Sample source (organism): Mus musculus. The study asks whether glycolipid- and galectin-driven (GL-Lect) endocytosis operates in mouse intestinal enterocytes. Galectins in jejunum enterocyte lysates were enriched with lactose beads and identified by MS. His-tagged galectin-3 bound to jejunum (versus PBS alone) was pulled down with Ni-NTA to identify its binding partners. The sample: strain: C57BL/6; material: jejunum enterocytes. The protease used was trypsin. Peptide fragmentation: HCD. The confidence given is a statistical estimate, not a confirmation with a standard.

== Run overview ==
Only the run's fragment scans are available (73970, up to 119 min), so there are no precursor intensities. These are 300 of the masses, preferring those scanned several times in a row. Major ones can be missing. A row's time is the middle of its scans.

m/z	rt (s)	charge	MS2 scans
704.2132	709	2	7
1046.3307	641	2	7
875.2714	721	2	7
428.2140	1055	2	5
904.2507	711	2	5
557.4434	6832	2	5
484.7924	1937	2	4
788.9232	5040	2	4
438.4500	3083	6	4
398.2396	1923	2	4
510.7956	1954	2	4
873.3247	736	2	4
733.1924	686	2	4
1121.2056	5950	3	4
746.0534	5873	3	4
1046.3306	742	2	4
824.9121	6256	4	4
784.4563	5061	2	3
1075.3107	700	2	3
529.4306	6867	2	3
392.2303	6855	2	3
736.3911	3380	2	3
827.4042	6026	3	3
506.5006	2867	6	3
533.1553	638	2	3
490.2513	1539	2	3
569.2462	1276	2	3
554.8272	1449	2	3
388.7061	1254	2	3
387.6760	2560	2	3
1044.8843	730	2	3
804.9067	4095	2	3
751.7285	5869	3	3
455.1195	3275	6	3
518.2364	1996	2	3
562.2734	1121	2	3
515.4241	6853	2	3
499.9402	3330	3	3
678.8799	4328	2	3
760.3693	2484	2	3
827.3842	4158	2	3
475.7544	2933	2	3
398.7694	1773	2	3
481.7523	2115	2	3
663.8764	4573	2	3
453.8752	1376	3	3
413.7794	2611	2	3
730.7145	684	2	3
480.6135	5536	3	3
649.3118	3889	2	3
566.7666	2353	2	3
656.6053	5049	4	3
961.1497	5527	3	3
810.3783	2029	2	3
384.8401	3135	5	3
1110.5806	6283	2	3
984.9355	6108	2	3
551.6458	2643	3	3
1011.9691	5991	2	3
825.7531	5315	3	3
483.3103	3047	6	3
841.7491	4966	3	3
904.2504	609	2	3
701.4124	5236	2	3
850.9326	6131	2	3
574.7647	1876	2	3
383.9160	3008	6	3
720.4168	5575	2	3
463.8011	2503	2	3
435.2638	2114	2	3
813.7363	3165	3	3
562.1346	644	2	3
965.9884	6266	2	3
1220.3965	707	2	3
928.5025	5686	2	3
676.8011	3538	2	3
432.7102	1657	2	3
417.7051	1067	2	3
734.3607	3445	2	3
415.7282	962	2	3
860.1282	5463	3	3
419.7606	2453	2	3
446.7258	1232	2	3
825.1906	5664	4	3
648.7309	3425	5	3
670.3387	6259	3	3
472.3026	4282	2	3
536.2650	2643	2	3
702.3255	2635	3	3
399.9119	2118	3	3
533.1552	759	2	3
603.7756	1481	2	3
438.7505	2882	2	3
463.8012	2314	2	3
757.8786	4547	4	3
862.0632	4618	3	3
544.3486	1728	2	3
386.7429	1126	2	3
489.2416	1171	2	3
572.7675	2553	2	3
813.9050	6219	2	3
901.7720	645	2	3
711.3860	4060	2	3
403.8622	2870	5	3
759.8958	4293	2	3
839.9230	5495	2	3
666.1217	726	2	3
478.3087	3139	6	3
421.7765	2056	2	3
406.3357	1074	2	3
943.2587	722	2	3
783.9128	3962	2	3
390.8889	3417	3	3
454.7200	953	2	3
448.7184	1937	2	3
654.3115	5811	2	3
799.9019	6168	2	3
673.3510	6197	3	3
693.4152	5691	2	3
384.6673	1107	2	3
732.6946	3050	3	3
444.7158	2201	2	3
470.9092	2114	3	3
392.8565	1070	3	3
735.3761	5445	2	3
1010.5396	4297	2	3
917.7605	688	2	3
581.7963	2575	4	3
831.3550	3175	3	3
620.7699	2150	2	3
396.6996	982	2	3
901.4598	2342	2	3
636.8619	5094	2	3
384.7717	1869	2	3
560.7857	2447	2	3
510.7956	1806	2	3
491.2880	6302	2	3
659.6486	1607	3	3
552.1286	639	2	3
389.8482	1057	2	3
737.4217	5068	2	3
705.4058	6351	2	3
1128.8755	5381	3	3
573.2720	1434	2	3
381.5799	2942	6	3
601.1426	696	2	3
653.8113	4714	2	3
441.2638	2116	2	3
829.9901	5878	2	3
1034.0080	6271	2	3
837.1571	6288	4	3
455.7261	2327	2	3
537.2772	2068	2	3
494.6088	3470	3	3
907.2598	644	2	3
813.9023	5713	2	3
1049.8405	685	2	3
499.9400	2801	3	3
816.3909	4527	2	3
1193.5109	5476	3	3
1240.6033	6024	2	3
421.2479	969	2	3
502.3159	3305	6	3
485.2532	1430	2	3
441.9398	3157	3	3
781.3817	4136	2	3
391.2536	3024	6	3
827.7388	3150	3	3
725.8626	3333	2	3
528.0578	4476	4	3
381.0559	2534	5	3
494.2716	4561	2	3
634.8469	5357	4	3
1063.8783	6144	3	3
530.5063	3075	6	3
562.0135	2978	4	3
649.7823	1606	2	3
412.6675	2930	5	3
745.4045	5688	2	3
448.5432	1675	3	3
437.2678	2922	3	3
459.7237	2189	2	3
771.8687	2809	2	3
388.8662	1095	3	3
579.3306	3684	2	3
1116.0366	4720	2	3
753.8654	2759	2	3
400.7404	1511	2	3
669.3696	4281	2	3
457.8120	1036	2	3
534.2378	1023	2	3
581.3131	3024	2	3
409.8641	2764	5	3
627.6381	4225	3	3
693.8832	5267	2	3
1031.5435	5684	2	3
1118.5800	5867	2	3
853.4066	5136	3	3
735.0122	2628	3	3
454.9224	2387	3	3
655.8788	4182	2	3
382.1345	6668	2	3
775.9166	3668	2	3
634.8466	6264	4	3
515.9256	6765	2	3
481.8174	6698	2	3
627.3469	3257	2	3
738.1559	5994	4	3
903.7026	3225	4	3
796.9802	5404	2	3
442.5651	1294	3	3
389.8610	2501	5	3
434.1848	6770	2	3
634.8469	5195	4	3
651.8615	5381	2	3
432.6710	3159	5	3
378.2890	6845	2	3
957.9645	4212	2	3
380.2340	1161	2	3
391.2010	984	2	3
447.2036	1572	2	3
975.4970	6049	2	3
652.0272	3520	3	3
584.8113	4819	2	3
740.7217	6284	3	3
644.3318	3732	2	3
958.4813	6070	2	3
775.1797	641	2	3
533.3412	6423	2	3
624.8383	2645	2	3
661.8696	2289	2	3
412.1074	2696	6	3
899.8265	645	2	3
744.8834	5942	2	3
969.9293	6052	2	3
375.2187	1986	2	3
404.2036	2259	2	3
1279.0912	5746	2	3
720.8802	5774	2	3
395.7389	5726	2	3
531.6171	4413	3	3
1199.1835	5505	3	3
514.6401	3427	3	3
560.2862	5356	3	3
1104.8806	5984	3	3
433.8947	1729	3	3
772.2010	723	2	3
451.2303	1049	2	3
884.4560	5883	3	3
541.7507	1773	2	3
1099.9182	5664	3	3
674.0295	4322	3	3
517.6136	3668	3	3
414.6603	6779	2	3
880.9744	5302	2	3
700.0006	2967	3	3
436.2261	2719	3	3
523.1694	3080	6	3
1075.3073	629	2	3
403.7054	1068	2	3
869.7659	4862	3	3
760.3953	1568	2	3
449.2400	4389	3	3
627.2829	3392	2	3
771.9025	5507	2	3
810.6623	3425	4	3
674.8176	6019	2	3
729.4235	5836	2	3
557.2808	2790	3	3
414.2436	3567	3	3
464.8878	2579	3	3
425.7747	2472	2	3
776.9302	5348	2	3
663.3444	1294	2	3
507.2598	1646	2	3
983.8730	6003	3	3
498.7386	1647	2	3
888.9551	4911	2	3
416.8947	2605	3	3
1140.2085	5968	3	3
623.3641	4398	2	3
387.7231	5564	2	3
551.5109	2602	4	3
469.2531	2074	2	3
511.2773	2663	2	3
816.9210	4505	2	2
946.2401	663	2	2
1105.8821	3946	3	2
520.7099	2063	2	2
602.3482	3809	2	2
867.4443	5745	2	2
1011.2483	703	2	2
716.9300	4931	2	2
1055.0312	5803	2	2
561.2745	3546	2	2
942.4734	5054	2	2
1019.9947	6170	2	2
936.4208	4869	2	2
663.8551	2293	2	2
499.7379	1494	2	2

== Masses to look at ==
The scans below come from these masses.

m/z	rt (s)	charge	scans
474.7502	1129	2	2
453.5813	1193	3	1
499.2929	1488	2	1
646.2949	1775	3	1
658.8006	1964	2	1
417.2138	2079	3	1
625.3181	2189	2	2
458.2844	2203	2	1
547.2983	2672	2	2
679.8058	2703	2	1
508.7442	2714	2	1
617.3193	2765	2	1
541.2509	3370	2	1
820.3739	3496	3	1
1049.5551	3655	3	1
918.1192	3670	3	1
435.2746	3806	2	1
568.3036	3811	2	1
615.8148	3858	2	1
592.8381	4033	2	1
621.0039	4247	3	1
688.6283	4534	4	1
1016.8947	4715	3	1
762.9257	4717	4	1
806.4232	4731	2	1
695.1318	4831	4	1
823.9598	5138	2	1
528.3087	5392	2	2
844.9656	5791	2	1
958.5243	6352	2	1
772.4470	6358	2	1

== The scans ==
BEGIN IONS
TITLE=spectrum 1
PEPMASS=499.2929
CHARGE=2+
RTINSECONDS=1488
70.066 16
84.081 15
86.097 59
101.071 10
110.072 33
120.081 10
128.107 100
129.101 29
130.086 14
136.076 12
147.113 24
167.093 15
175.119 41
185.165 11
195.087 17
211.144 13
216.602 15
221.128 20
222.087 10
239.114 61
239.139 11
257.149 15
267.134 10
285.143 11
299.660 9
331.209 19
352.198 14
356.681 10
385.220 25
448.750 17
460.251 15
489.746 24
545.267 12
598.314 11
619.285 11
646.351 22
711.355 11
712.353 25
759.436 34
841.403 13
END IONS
Annotation: {"y1": 147.113, "b3": 385.220, "y1-H2O": 129.101, "y1-NH3": 130.086, "y6-NH3": 711.355, "imm(P)": 70.066, "imm(K-NH3)": 84.081, "imm(L/I)": 86.097, "imm(Q)": 101.071}
Candidate sequences:
* RLDPQQIK (strong, 85%)

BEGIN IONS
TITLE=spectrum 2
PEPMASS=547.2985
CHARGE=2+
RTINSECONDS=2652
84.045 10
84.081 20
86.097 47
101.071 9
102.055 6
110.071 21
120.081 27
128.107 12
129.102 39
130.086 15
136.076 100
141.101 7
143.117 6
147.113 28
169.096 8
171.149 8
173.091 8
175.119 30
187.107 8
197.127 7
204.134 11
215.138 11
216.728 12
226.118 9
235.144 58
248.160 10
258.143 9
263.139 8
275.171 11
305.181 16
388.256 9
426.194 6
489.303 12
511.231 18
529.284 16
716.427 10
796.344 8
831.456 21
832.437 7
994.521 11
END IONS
Annotation: {"y1": 147.113, "y2": 275.171, "y3": 388.256, "y4": 489.303, "y6": 716.427, "y7": 831.456, "y8": 994.521, "b2": 263.139, "y1-H2O": 129.102, "y1-NH3": 130.086, "y2-NH3": 258.143, "a2": 235.144, "int LT-H2O": 197.127, "int LT": 215.138, "imm(Q-NH3)": 84.045, "imm(K-NH3)": 84.081, "imm(L/I)": 86.097, "imm(Q)": 101.071, "imm(Y)": 136.076}
Candidate sequences:
* VYDNLTLQK (very strong, 99%)

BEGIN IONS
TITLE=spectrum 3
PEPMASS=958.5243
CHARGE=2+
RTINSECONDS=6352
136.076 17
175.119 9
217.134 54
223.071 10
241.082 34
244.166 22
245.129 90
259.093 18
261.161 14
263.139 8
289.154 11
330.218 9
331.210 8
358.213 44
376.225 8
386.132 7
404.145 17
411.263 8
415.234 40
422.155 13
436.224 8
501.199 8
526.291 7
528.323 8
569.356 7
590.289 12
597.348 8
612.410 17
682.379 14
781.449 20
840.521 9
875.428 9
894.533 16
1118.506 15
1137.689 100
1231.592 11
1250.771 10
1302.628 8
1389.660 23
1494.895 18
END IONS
Annotation: {"y2": 244.166, "y6": 612.410, "y8": 840.521, "y11": 1137.689, "y12": 1250.771, "y14": 1494.895, "b2": 259.093, "b3": 422.155, "b2-H2O": 241.082, "b3-H2O": 404.145, "b4-H2O": 501.199, "int PFL": 358.213, "int LPTV": 411.263, "int PTVID": 526.291, "imm(Y)": 136.076}
Candidate sequences:
* [Acetyl]-ESYPFLPTVIDGVVLPK (very weak, 35%)

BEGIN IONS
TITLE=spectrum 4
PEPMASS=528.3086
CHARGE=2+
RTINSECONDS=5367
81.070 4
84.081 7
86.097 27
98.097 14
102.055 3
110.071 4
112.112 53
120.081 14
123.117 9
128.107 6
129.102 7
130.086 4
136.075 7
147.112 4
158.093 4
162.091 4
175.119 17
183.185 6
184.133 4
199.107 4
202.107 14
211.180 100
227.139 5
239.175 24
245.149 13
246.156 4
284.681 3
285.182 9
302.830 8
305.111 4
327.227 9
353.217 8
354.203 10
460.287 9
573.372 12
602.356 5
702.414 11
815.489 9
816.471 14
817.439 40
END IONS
Annotation: {"y1": 175.119, "y2": 246.156, "y4": 460.287, "y5": 573.372, "y6": 702.414, "y7": 817.439, "b2": 239.175, "b3": 354.203, "y1-NH3": 158.093, "a1": 98.097, "a2": 211.180, "imm(L/I)": 86.097, "imm(E)": 102.055}
Candidate sequences:
* [Delta:H(2)C(2)]-VLDELTLAR (moderate, 75%)

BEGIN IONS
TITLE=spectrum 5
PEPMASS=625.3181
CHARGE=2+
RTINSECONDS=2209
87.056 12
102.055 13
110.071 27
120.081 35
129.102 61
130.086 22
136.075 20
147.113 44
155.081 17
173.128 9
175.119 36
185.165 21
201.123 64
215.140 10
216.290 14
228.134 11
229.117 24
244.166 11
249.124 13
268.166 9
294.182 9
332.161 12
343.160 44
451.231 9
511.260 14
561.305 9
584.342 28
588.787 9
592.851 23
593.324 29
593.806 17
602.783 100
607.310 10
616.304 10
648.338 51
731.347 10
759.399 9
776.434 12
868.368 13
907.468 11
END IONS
Annotation: {"y1": 147.113, "y6": 648.338, "y7": 776.434, "y8": 907.468, "y9++": 511.260, "b2": 229.117, "b3": 343.160, "y1-H2O": 129.102, "y1-NH3": 130.086, "y6-CH4SO": 584.342, "y7-NH3": 759.399, "a2": 201.123, "precursor-H2O++": 616.304, "imm(N)": 87.056}
Candidate sequences:
* DLNMKPGM[Oxidation]SLK (very strong, 99%)

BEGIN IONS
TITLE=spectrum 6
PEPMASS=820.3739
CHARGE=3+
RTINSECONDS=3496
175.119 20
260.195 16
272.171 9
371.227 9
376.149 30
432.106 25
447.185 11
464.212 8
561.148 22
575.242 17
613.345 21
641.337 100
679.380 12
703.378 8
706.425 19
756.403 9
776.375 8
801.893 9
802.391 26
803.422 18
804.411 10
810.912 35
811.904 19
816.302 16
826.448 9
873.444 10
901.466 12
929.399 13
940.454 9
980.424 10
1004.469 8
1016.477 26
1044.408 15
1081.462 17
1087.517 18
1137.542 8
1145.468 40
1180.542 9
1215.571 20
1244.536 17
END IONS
Annotation: {"y6": 816.302, "y7": 929.399, "y8": 1044.408, "y9": 1145.468, "y10": 1244.536, "b6": 641.337, "b8": 901.466, "b9": 1016.477, "b10": 1087.517, "b11": 1215.571, "y8-CH4SO": 980.424, "y9-CH4SO": 1081.462, "y10-CH4SO": 1180.542, "a6": 613.345, "int PYD": 376.149, "int PYDA": 447.185, "int PYDAQ": 575.242}
Candidate sequences:
* NREAGIPYDAQVTDIDYM[Oxidation]EDK (strong, 90%)

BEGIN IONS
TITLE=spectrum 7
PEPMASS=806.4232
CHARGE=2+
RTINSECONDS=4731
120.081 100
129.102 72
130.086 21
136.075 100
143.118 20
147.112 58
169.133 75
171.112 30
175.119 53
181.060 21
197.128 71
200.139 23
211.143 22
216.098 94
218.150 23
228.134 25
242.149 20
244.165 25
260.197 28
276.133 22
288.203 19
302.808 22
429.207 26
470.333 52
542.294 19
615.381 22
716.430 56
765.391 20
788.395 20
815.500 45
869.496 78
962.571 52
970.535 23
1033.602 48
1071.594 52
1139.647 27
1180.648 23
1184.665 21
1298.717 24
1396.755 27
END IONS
Annotation: {"y1": 147.112, "y2": 218.150, "y6": 615.381, "y7": 716.430, "y8": 815.500, "y9": 962.571, "y10": 1033.602, "y13": 1396.755, "b2": 216.098, "y1-H2O": 129.102, "y1-NH3": 130.086, "y2-H2O": 200.139, "imm(F)": 120.081}
Candidate sequences:
* SQTDFAFVTGNLIAK (very strong, 99%)

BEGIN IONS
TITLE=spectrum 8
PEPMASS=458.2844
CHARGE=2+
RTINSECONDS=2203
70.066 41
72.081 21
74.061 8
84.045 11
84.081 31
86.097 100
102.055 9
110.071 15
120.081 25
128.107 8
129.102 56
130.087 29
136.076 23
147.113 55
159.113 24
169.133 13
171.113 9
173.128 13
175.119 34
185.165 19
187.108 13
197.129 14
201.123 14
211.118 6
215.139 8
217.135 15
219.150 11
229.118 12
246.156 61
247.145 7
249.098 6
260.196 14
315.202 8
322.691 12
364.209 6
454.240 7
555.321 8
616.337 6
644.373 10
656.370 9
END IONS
Annotation: {"y1": 147.113, "y2": 260.196, "b5": 555.321, "b6": 656.370, "y1-H2O": 129.102, "y1-NH3": 130.087, "imm(T)": 74.061, "imm(K-NH3)": 84.081, "imm(L/I)": 86.097}
Candidate sequences:
* GRDLLTLK (weak, 50%)
* TPRSLTLK (very weak, 5%)
The evidence is split between these peptides.

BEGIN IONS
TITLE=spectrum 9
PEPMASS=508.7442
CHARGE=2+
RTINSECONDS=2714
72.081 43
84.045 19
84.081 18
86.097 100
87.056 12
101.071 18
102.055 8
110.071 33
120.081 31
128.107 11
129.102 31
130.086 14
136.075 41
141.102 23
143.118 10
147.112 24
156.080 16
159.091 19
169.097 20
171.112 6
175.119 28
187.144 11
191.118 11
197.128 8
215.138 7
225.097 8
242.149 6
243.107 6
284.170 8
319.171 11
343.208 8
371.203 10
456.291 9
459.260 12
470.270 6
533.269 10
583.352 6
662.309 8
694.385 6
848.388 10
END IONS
Annotation: {"y1": 175.119, "y3": 319.171, "y5": 533.269, "y6": 662.309, "y7": 848.388, "b2": 169.097, "a2": 141.102, "imm(V)": 72.081, "imm(E-H2O)": 84.045, "imm(E)": 102.055, "imm(W)": 159.091}
Candidate sequences:
* [Delta:H(2)C(2)]-AAWEVDSGR (strong, 85%)

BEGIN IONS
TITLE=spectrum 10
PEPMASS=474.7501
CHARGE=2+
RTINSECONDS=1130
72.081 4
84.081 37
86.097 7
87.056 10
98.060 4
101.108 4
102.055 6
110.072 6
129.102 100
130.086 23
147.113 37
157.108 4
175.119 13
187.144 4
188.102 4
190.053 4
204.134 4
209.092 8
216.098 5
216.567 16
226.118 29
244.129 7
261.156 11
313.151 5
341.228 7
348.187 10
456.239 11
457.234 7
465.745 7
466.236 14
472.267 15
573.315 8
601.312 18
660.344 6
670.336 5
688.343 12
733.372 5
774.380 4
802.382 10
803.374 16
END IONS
Annotation: {"y1": 147.113, "y2": 261.156, "y3": 348.187, "b3": 341.228, "b4": 472.267, "b5": 601.312, "b6": 688.343, "b7": 802.382, "y1-H2O": 129.102, "y1-NH3": 130.086, "y2-NH3": 244.129, "y7-H2O": 774.380, "b6-H2O": 670.336, "a5": 573.315, "a6": 660.344, "precursor-H2O++": 465.745, "precursor-NH3++": 466.236, "imm(K-NH3)": 84.081, "imm(L/I)": 86.097, "imm(N)": 87.056, "imm(K)": 101.108, "imm(E)": 102.055}
Candidate sequences:
* RLAMESNK (very strong, 99%)

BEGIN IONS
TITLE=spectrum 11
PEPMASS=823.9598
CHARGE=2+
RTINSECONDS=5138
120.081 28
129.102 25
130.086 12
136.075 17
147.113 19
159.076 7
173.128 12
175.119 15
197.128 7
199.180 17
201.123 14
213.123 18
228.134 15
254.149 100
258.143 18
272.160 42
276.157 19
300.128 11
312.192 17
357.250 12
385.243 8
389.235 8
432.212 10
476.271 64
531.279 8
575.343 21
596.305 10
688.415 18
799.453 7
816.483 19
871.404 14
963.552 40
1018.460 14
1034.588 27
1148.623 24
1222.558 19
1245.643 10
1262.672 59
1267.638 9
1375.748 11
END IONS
Annotation: {"y1": 147.113, "y2": 276.157, "y3": 389.235, "y4": 476.271, "y5": 575.343, "y6": 688.415, "y7": 816.483, "y8": 963.552, "y9": 1034.588, "y10": 1148.623, "y11": 1262.672, "y12": 1375.748, "b2": 159.076, "b3": 272.160, "b4": 385.243, "y1-H2O": 129.102, "y1-NH3": 130.086, "y2-H2O": 258.143, "y7-NH3": 799.453, "y11-NH3": 1245.643, "b3-H2O": 254.149, "b6-NH3": 596.305, "a4": 357.250, "int SL-CO": 173.128, "int SL": 201.123, "int IN": 228.134, "int NNA": 300.128, "imm(F)": 120.081}
Candidate sequences:
* ASLINNAFQLVSIEK (very strong, 99%)

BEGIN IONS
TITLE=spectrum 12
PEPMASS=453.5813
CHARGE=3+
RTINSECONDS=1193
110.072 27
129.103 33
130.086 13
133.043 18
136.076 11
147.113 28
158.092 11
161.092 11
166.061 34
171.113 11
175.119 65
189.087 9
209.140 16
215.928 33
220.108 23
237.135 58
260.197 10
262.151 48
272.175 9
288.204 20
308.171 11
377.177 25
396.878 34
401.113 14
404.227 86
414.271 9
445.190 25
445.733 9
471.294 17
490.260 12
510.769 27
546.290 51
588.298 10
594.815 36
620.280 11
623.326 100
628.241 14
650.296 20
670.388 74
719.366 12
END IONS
Annotation: {"y1": 175.119, "y2": 272.175, "y8++": 510.769, "y9++": 546.290, "y10++": 594.815, "y10+++": 396.878, "y11++": 623.326, "b2": 171.113, "y1-NH3": 158.092, "imm(H)": 110.072}
Candidate sequences:
* LGPAQERPTHPR (very strong, 99%)
Probably mixed in: VHAQGPGLK (2+), giving y1 147.113, b2 237.135, y2 260.197, b3 308.171, y4 414.271, y5 471.294, y7 670.388

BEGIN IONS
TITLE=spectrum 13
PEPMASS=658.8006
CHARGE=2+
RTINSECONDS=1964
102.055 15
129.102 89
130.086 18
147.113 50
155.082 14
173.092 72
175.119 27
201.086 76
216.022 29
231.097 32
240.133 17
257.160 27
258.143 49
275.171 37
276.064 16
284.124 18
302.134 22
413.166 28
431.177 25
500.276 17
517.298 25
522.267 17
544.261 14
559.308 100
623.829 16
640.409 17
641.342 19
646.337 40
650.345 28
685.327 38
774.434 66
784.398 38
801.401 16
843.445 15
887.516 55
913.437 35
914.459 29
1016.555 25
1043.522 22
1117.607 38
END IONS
Annotation: {"y1": 175.119, "y4": 522.267, "y5": 685.327, "y6": 784.398, "y7": 913.437, "b2": 276.064, "imm(E)": 102.055}
Candidate sequences:
* C[Carbamidomethyl]DKEVYFAER (strong, 90%)
Probably mixed in: AETELKELEQK (2+), giving y1 147.113, b2 201.086, y2 275.171, b3 302.134, b4 431.177, y4 517.298, b5 544.261, y5 646.337, y6 774.434, b7 801.401, y7 887.516, y8 1016.555, b9 1043.522, y9 1117.607

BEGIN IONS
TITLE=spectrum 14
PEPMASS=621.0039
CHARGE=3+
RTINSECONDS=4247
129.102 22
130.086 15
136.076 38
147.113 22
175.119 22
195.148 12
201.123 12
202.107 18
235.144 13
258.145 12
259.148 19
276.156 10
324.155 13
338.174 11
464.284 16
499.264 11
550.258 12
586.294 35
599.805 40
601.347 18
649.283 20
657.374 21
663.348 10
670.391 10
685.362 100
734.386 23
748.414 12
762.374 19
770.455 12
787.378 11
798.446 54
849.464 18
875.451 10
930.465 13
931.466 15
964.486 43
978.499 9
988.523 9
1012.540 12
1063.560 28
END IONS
Annotation: {"y1": 147.113, "y4": 464.284, "y5": 601.347, "y6": 748.414, "y7": 849.464, "y8": 964.486, "y9": 1063.560, "b4": 499.264, "b5": 586.294, "b6": 685.362, "b7": 798.446, "b9": 1012.540, "y1-H2O": 129.102, "y1-NH3": 130.086, "a7": 770.455}
Candidate sequences:
* LRNDSVIVDTFHGLFK (very strong, 99%)

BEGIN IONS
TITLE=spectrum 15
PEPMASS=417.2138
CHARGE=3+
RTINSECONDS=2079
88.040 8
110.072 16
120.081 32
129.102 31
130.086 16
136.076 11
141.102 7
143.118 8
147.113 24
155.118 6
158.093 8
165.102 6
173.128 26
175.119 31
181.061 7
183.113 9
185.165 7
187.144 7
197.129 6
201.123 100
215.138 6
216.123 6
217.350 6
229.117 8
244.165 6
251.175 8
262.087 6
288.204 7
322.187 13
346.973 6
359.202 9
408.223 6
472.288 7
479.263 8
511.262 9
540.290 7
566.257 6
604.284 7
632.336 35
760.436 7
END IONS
The same neutral mass as scan 5, at another charge, but 2 min earlier. A modification may sit on another residue here, which would move the fragments between the two sites. Shared peaks include scan 5's b2, y1 and y9++.
Annotation: {"y1": 147.113, "y6": 632.336, "y7": 760.436, "y9++": 511.262, "b2": 229.117, "y1-H2O": 129.102, "y1-NH3": 130.086, "y9-CH4SO++": 479.263, "a1": 88.040, "a2": 201.123}
Candidate sequences:
* DLNM[Oxidation]KPGMSLK (strong, 90%)

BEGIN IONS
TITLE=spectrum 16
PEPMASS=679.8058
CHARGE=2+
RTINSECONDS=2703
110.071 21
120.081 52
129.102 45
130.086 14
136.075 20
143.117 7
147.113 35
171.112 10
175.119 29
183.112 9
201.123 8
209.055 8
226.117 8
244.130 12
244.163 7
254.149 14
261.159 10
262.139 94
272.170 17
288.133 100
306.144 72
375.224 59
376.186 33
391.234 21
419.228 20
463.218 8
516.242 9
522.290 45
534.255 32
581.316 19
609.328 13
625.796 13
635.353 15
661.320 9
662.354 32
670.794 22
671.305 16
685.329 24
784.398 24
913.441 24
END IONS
Annotation: {"y1": 175.119, "y5": 685.329, "y6": 784.398, "y7": 913.441, "precursor-H2O++": 670.794, "precursor-NH3++": 671.305, "imm(F)": 120.081, "imm(Y)": 136.075}
Candidate sequences:
* [Acetyl]-C[Carbamidomethyl]DKEVYFAER (very weak, 25%)
* C[Carbamidomethyl]DK[Acetyl]EVYFAER (very weak, 5%)
These differ only in where the modification sits.

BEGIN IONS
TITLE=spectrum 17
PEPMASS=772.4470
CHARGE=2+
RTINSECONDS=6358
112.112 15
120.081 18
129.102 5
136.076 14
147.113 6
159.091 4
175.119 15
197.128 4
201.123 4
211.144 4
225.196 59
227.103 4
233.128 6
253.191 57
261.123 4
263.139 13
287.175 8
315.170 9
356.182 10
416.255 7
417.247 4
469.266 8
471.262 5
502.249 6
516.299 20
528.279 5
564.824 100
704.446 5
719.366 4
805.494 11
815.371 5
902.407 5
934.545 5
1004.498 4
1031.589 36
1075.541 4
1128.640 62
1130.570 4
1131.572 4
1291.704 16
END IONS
Annotation: {"y1": 175.119, "y6": 704.446, "y7": 805.494, "y8": 934.545, "y9": 1031.589, "y9++": 516.299, "y10": 1128.640, "y10++": 564.824, "y11": 1291.704, "b2": 253.191, "b3": 416.255, "a1": 112.112, "a2": 225.196, "int PE": 227.103, "int YP-CO": 233.128, "int YP": 261.123, "int LYPP": 471.262, "imm(F)": 120.081, "imm(Y)": 136.076}
Candidate sequences:
* [Delta:H(2)C(2)]-LLYPPETGLFLVR (moderate, 80%)

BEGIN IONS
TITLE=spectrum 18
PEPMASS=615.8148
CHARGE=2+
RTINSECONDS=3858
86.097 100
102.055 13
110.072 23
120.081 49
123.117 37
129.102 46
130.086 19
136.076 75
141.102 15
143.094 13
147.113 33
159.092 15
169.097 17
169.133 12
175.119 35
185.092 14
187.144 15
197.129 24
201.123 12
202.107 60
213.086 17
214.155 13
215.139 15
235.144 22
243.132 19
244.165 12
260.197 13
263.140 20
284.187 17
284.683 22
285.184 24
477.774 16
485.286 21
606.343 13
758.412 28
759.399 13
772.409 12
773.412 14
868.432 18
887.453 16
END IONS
Annotation: {"y1": 147.113, "y2": 260.197, "y6": 758.412, "y7": 887.453, "y1-H2O": 129.102, "y1-NH3": 130.086, "b2-H2O": 213.086, "a1": 102.055, "imm(L/I)": 86.097, "imm(F)": 120.081, "imm(Y)": 136.076}
Candidate sequences:
* ETLEYFSTLK (strong, 90%)

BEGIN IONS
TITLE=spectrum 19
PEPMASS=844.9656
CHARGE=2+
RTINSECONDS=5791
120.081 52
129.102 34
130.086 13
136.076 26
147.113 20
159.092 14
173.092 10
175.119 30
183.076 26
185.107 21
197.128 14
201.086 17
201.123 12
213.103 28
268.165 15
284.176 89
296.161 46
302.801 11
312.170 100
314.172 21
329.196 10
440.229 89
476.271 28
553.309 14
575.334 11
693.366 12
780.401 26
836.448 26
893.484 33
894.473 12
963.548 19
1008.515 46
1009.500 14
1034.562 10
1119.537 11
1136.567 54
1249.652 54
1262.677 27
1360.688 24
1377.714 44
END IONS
Compared with scan 11, the neutral mass is about 42.01 Da heavier. The peaks in common include that scan's y1, y4, y5, y8 and y11. Shifted by that mass: scan 11's b2 to 201.086, b3 to 314.172.
Annotation: {"y1": 147.113, "y4": 476.271, "y5": 575.334, "y8": 963.548, "y11": 1262.677, "b2": 201.086, "b3": 314.172, "y1-H2O": 129.102, "y1-NH3": 130.086, "b2-H2O": 183.076, "b3-H2O": 296.161, "a2": 173.092, "precursor-NH3++": 836.448, "imm(F)": 120.081}
Candidate sequences:
* [Acetyl]-ASLINNAFQLVSIEK (strong, 85%)

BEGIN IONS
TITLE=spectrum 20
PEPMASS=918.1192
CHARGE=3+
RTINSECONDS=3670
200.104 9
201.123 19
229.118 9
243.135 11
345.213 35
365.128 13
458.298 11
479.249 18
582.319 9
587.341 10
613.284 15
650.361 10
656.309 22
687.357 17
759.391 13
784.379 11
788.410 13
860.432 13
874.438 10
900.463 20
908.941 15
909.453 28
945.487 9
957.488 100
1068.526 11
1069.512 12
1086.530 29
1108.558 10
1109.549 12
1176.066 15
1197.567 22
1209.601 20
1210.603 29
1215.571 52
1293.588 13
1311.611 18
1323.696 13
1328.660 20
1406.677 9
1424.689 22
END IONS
Annotation: {"y3": 345.213, "y4": 458.298, "y5": 587.341, "y7": 759.391, "y8": 860.432, "y9": 957.488, "y9++": 479.249, "y10": 1086.530, "y11": 1215.571, "y12": 1328.660, "b2": 229.118, "b10": 1069.512, "b11": 1197.567, "b13": 1311.611, "b13++": 656.309, "b14": 1424.689, "y10-H2O": 1068.526, "b13-H2O": 1293.588, "b14-H2O": 1406.677, "a2": 201.123, "int AQ": 200.104, "int IE": 243.135, "int PTGDEL": 613.284}
Candidate sequences:
* EVAQQFTHAGQGGLIEEPTGDELPTK (very strong, 99%)

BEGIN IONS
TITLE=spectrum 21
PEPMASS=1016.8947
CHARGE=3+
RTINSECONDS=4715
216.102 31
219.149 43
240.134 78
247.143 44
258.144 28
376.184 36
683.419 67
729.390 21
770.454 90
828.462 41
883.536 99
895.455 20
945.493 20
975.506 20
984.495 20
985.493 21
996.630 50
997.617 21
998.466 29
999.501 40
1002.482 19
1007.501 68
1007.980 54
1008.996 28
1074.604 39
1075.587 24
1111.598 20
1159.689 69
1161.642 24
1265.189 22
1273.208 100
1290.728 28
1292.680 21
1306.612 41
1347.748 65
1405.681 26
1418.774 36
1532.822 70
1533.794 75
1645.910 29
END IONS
Annotation: {"y6": 683.419, "y7": 770.454, "y8": 883.536, "y9": 996.630, "y10": 1159.689, "y11": 1290.728, "y12": 1347.748, "y13": 1418.774, "y14": 1532.822, "y15": 1645.910, "y23++": 1273.208, "b2": 247.143, "b3": 376.184, "b6": 729.390, "b7": 828.462, "b9": 1074.604, "b10": 1161.642, "b17++": 945.493, "a2": 219.149, "int EK-H2O": 240.134, "int EK": 258.144}
Candidate sequences:
* FVEKPQVFVSNKINAGMYILSPAVLQR (very strong, 99%)

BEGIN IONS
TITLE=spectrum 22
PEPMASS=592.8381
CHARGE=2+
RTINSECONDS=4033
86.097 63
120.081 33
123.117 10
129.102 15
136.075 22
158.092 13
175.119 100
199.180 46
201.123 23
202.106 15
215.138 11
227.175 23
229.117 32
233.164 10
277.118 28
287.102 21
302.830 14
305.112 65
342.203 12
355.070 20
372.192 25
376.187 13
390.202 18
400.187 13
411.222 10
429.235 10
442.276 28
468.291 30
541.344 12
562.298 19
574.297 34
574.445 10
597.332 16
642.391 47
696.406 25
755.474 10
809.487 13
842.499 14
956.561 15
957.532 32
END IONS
Annotation: {"y1": 175.119, "y4": 468.291, "y5": 597.332, "y6": 696.406, "y7": 809.487, "y8": 956.561, "b2": 229.117, "b3": 376.187, "y1-NH3": 158.092, "a2": 201.123, "int LVE": 342.203, "int EFL-H2O": 372.192, "int EFL": 390.202, "imm(L/I)": 86.097, "imm(F)": 120.081}
Candidate sequences:
* VEFLVEPVPR (very strong, 99%)

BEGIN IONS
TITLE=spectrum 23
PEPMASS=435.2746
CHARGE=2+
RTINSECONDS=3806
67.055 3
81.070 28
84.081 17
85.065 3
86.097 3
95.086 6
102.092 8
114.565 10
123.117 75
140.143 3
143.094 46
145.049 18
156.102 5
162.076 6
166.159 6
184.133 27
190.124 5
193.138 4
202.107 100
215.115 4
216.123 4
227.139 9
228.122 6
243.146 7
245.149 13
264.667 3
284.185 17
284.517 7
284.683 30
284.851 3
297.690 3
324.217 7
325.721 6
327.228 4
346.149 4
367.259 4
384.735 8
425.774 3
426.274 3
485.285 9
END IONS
Annotation: {"y4++": 264.667, "b5++": 284.185, "b3-H2O": 324.217, "precursor-H2O++": 426.274, "imm(K-NH3)": 84.081}
Candidate sequences:
* KGRPKQR (strong, 90%)

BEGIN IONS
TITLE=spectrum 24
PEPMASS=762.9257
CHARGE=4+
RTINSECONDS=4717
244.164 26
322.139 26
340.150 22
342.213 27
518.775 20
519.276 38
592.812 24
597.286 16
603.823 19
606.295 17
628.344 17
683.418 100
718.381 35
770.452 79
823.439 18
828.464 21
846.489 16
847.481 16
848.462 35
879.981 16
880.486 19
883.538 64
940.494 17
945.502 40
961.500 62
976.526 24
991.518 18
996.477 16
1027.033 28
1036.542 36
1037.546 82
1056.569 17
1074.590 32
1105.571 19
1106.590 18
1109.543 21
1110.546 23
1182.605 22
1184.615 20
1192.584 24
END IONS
The same neutral mass as scan 21, at another charge and at about the same time. Shared peaks include scan 21's b7, b9, b17++, y6, y7 and y8.
Annotation: {"y6": 683.418, "y6++": 342.213, "y7": 770.452, "y8": 883.538, "b7": 828.464, "b9": 1074.590, "b16++": 879.981, "b17++": 945.502, "b18++": 1027.033, "b16++ iso1": 880.486}
Candidate sequences:
* FVEKPQVFVSNKINAGMYILSPAVLQR (strong, 90%)

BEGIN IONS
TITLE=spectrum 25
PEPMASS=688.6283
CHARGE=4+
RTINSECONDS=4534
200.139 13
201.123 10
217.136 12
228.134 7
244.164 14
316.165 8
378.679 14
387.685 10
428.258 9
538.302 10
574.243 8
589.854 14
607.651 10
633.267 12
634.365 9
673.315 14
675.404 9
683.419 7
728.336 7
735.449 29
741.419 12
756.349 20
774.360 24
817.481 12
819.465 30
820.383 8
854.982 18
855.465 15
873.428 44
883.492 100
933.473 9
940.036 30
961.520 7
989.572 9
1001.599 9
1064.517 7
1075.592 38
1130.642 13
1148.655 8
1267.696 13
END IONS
Annotation: {"y6": 675.404, "y8": 817.481, "y10": 1001.599, "y11": 1130.642, "y12": 1267.696, "y14++": 741.419, "y16++": 819.465, "y17++": 854.982, "y18++": 883.492, "y19++": 940.036, "y20++": 989.572, "b5": 574.243, "b6": 673.315, "b7": 774.360, "b7++": 387.685, "b8": 873.428, "b7-H2O": 756.349, "b7-H2O++": 378.679, "int QV-CO": 200.139, "int VT": 201.123, "int QV": 228.134}
Candidate sequences:
* SKDDQVTVIGAGVTLHEALAAAESLKK (very strong, 99%)

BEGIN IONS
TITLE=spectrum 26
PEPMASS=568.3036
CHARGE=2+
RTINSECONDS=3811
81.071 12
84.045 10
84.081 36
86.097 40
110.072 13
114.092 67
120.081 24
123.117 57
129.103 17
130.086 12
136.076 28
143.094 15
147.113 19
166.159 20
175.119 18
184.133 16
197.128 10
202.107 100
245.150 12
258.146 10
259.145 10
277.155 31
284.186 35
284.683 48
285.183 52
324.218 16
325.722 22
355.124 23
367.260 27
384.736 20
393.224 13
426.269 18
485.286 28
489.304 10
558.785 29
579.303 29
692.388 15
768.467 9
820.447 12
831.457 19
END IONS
Annotation: {"y1": 147.113, "y4": 489.304, "y7": 831.457, "y1-H2O": 129.103, "y1-NH3": 130.086, "y2-NH3": 258.146, "a1": 114.092, "a2": 277.155, "imm(Q-NH3)": 84.045, "imm(K-NH3)": 84.081, "imm(L/I)": 86.097, "imm(Y)": 136.076}
Candidate sequences:
* [Acetyl]-VYDNLTLQK (weak, 40%)

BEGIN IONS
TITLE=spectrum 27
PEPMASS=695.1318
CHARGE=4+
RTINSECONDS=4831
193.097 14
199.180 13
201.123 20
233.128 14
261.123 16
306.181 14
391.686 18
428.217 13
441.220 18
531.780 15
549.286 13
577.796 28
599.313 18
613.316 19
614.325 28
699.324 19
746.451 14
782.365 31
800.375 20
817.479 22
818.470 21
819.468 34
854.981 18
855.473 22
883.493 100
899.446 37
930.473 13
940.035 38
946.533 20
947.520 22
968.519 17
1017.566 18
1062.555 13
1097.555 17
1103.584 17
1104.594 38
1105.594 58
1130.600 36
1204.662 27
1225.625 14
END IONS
Annotation: nothing assigned
Candidate sequences: no reliable match

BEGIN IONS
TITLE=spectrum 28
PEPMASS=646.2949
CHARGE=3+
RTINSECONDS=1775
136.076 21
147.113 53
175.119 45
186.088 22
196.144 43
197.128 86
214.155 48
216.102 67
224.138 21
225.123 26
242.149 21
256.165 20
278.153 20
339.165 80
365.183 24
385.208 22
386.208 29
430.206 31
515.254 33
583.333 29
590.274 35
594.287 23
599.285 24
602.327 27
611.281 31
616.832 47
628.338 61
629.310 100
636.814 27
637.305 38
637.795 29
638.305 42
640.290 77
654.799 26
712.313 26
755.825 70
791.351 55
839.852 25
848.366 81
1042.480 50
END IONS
Annotation: {"y1": 147.113, "y2": 278.153, "y3": 365.183, "y5": 599.285, "y9": 1042.480, "y10++": 590.274, "y11++": 654.799, "y12++": 712.313, "y13++": 755.825, "y14++": 791.351, "y15++": 848.366, "b2": 242.149, "y15-NH3++": 839.852, "b2-H2O": 224.138, "b2-NH3": 225.123, "b3-NH3": 339.165, "b6-H2O": 611.281, "a2": 214.155, "precursor-H2O+++": 640.290, "int NA": 186.088}
Candidate sequences:
* QLNASDEHGKEESFSMK (very strong, 99%)

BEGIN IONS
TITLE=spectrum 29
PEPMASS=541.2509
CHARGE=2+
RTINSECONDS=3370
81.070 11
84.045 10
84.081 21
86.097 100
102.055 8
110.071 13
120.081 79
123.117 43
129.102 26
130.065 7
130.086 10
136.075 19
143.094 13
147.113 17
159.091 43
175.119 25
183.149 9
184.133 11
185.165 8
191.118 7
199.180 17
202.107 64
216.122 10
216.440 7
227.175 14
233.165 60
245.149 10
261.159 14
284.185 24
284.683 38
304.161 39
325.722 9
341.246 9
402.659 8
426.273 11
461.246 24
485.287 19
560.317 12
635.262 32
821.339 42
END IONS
Annotation: {"y1": 175.119, "y2": 304.161, "y5": 635.262, "y6": 821.339, "b2": 261.159, "y6-NH3++": 402.659, "a2": 233.165, "imm(E-H2O)": 84.045, "imm(L/I)": 86.097, "imm(E)": 102.055, "imm(F)": 120.081, "imm(W)": 159.091}
Candidate sequences:
* LFWSEDER (very strong, 99%)

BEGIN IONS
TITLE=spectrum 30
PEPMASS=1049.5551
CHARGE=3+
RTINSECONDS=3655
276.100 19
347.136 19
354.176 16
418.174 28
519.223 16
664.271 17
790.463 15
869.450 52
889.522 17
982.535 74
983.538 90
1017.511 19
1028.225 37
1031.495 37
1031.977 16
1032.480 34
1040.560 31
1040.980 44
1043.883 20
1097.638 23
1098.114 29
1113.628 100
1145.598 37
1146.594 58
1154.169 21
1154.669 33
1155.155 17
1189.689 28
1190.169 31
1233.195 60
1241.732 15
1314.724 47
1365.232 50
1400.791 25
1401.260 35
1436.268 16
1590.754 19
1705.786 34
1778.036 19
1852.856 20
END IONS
Annotation: {"y10": 1113.628, "y11": 1241.732, "y14++": 790.463, "y16": 1778.036, "y16++": 889.522, "y21++": 1154.169, "y22++": 1189.689, "y23++": 1233.195, "y24++": 1314.724, "y25++": 1365.232, "y26++": 1400.791, "y27++": 1436.268, "b3": 276.100, "b4": 347.136, "b5": 418.174, "b6": 519.223, "b20++": 1017.511, "b5-CH4SO": 354.176, "b7-H2O": 664.271, "precursor-CH4SO+++": 1028.225, "precursor-NH3+++": 1043.883, "y21++ iso1": 1154.669}
Candidate sequences:
* GAM[Oxidation]AATYSALNSSKPTPQLKPIESSILAQR (strong, 90%)

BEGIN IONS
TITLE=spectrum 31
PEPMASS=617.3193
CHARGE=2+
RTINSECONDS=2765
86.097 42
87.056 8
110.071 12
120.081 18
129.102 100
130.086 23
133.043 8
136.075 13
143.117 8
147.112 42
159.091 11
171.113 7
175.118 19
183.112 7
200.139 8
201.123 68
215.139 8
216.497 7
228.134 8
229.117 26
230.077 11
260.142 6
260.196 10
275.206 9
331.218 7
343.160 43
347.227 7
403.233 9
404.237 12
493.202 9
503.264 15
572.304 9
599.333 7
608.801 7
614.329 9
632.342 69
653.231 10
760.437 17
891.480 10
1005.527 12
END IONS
Compared with scan 15, the neutral mass is about 16.00 Da lighter. The peaks in common include scan 15's b2, y1, y6 and y7. Moved by the same mass, divided by the ion's charge: that scan's y9++ to 503.264.
Annotation: {"y1": 147.112, "y2": 260.196, "y3": 347.227, "y6": 632.342, "y7": 760.437, "y8": 891.480, "y9": 1005.527, "y9++": 503.264, "b2": 229.117, "b3": 343.160, "y1-H2O": 129.102, "y1-NH3": 130.086, "y6-H2O": 614.329, "a2": 201.123, "precursor-NH3++": 608.801, "int LN-CO": 200.139, "int LN": 228.134, "int MK": 260.142, "imm(L/I)": 86.097, "imm(N)": 87.056}
Candidate sequences:
* DLNMKPGMSLK (very strong, 99%)

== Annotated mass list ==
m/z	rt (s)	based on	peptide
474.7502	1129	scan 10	RLAMESNK
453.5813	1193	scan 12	LGPAQERPTHPR
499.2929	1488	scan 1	RLDPQQIK
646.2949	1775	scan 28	QLNASDEHGKEESFSMK
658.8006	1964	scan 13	C[Carbamidomethyl]DKEVYFAER
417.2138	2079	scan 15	DLNM[Oxidation]KPGMSLK
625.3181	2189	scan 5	DLNMKPGM[Oxidation]SLK
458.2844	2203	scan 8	GRDLLTLK (uncertain)
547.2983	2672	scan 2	VYDNLTLQK
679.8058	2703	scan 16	[Acetyl]-C[Carbamidomethyl]DKEVYFAER (only a guess)
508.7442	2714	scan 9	[Delta:H(2)C(2)]-AAWEVDSGR
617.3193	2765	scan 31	DLNMKPGMSLK
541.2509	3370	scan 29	LFWSEDER
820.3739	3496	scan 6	NREAGIPYDAQVTDIDYM[Oxidation]EDK
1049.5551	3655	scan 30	GAM[Oxidation]AATYSALNSSKPTPQLKPIESSILAQR
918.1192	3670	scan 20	EVAQQFTHAGQGGLIEEPTGDELPTK
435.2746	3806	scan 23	KGRPKQR
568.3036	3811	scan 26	[Acetyl]-VYDNLTLQK (only a guess)
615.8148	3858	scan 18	ETLEYFSTLK
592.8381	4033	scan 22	VEFLVEPVPR
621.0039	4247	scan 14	LRNDSVIVDTFHGLFK
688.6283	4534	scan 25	SKDDQVTVIGAGVTLHEALAAAESLKK
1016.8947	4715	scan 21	FVEKPQVFVSNKINAGMYILSPAVLQR
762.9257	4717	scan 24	FVEKPQVFVSNKINAGMYILSPAVLQR
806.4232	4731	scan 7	SQTDFAFVTGNLIAK
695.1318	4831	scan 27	unknown
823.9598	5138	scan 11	ASLINNAFQLVSIEK
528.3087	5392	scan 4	[Delta:H(2)C(2)]-VLDELTLAR (uncertain)
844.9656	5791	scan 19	[Acetyl]-ASLINNAFQLVSIEK
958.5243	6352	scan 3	[Acetyl]-ESYPFLPTVIDGVVLPK (only a guess)
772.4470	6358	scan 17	[Delta:H(2)C(2)]-LLYPPETGLFLVR (uncertain)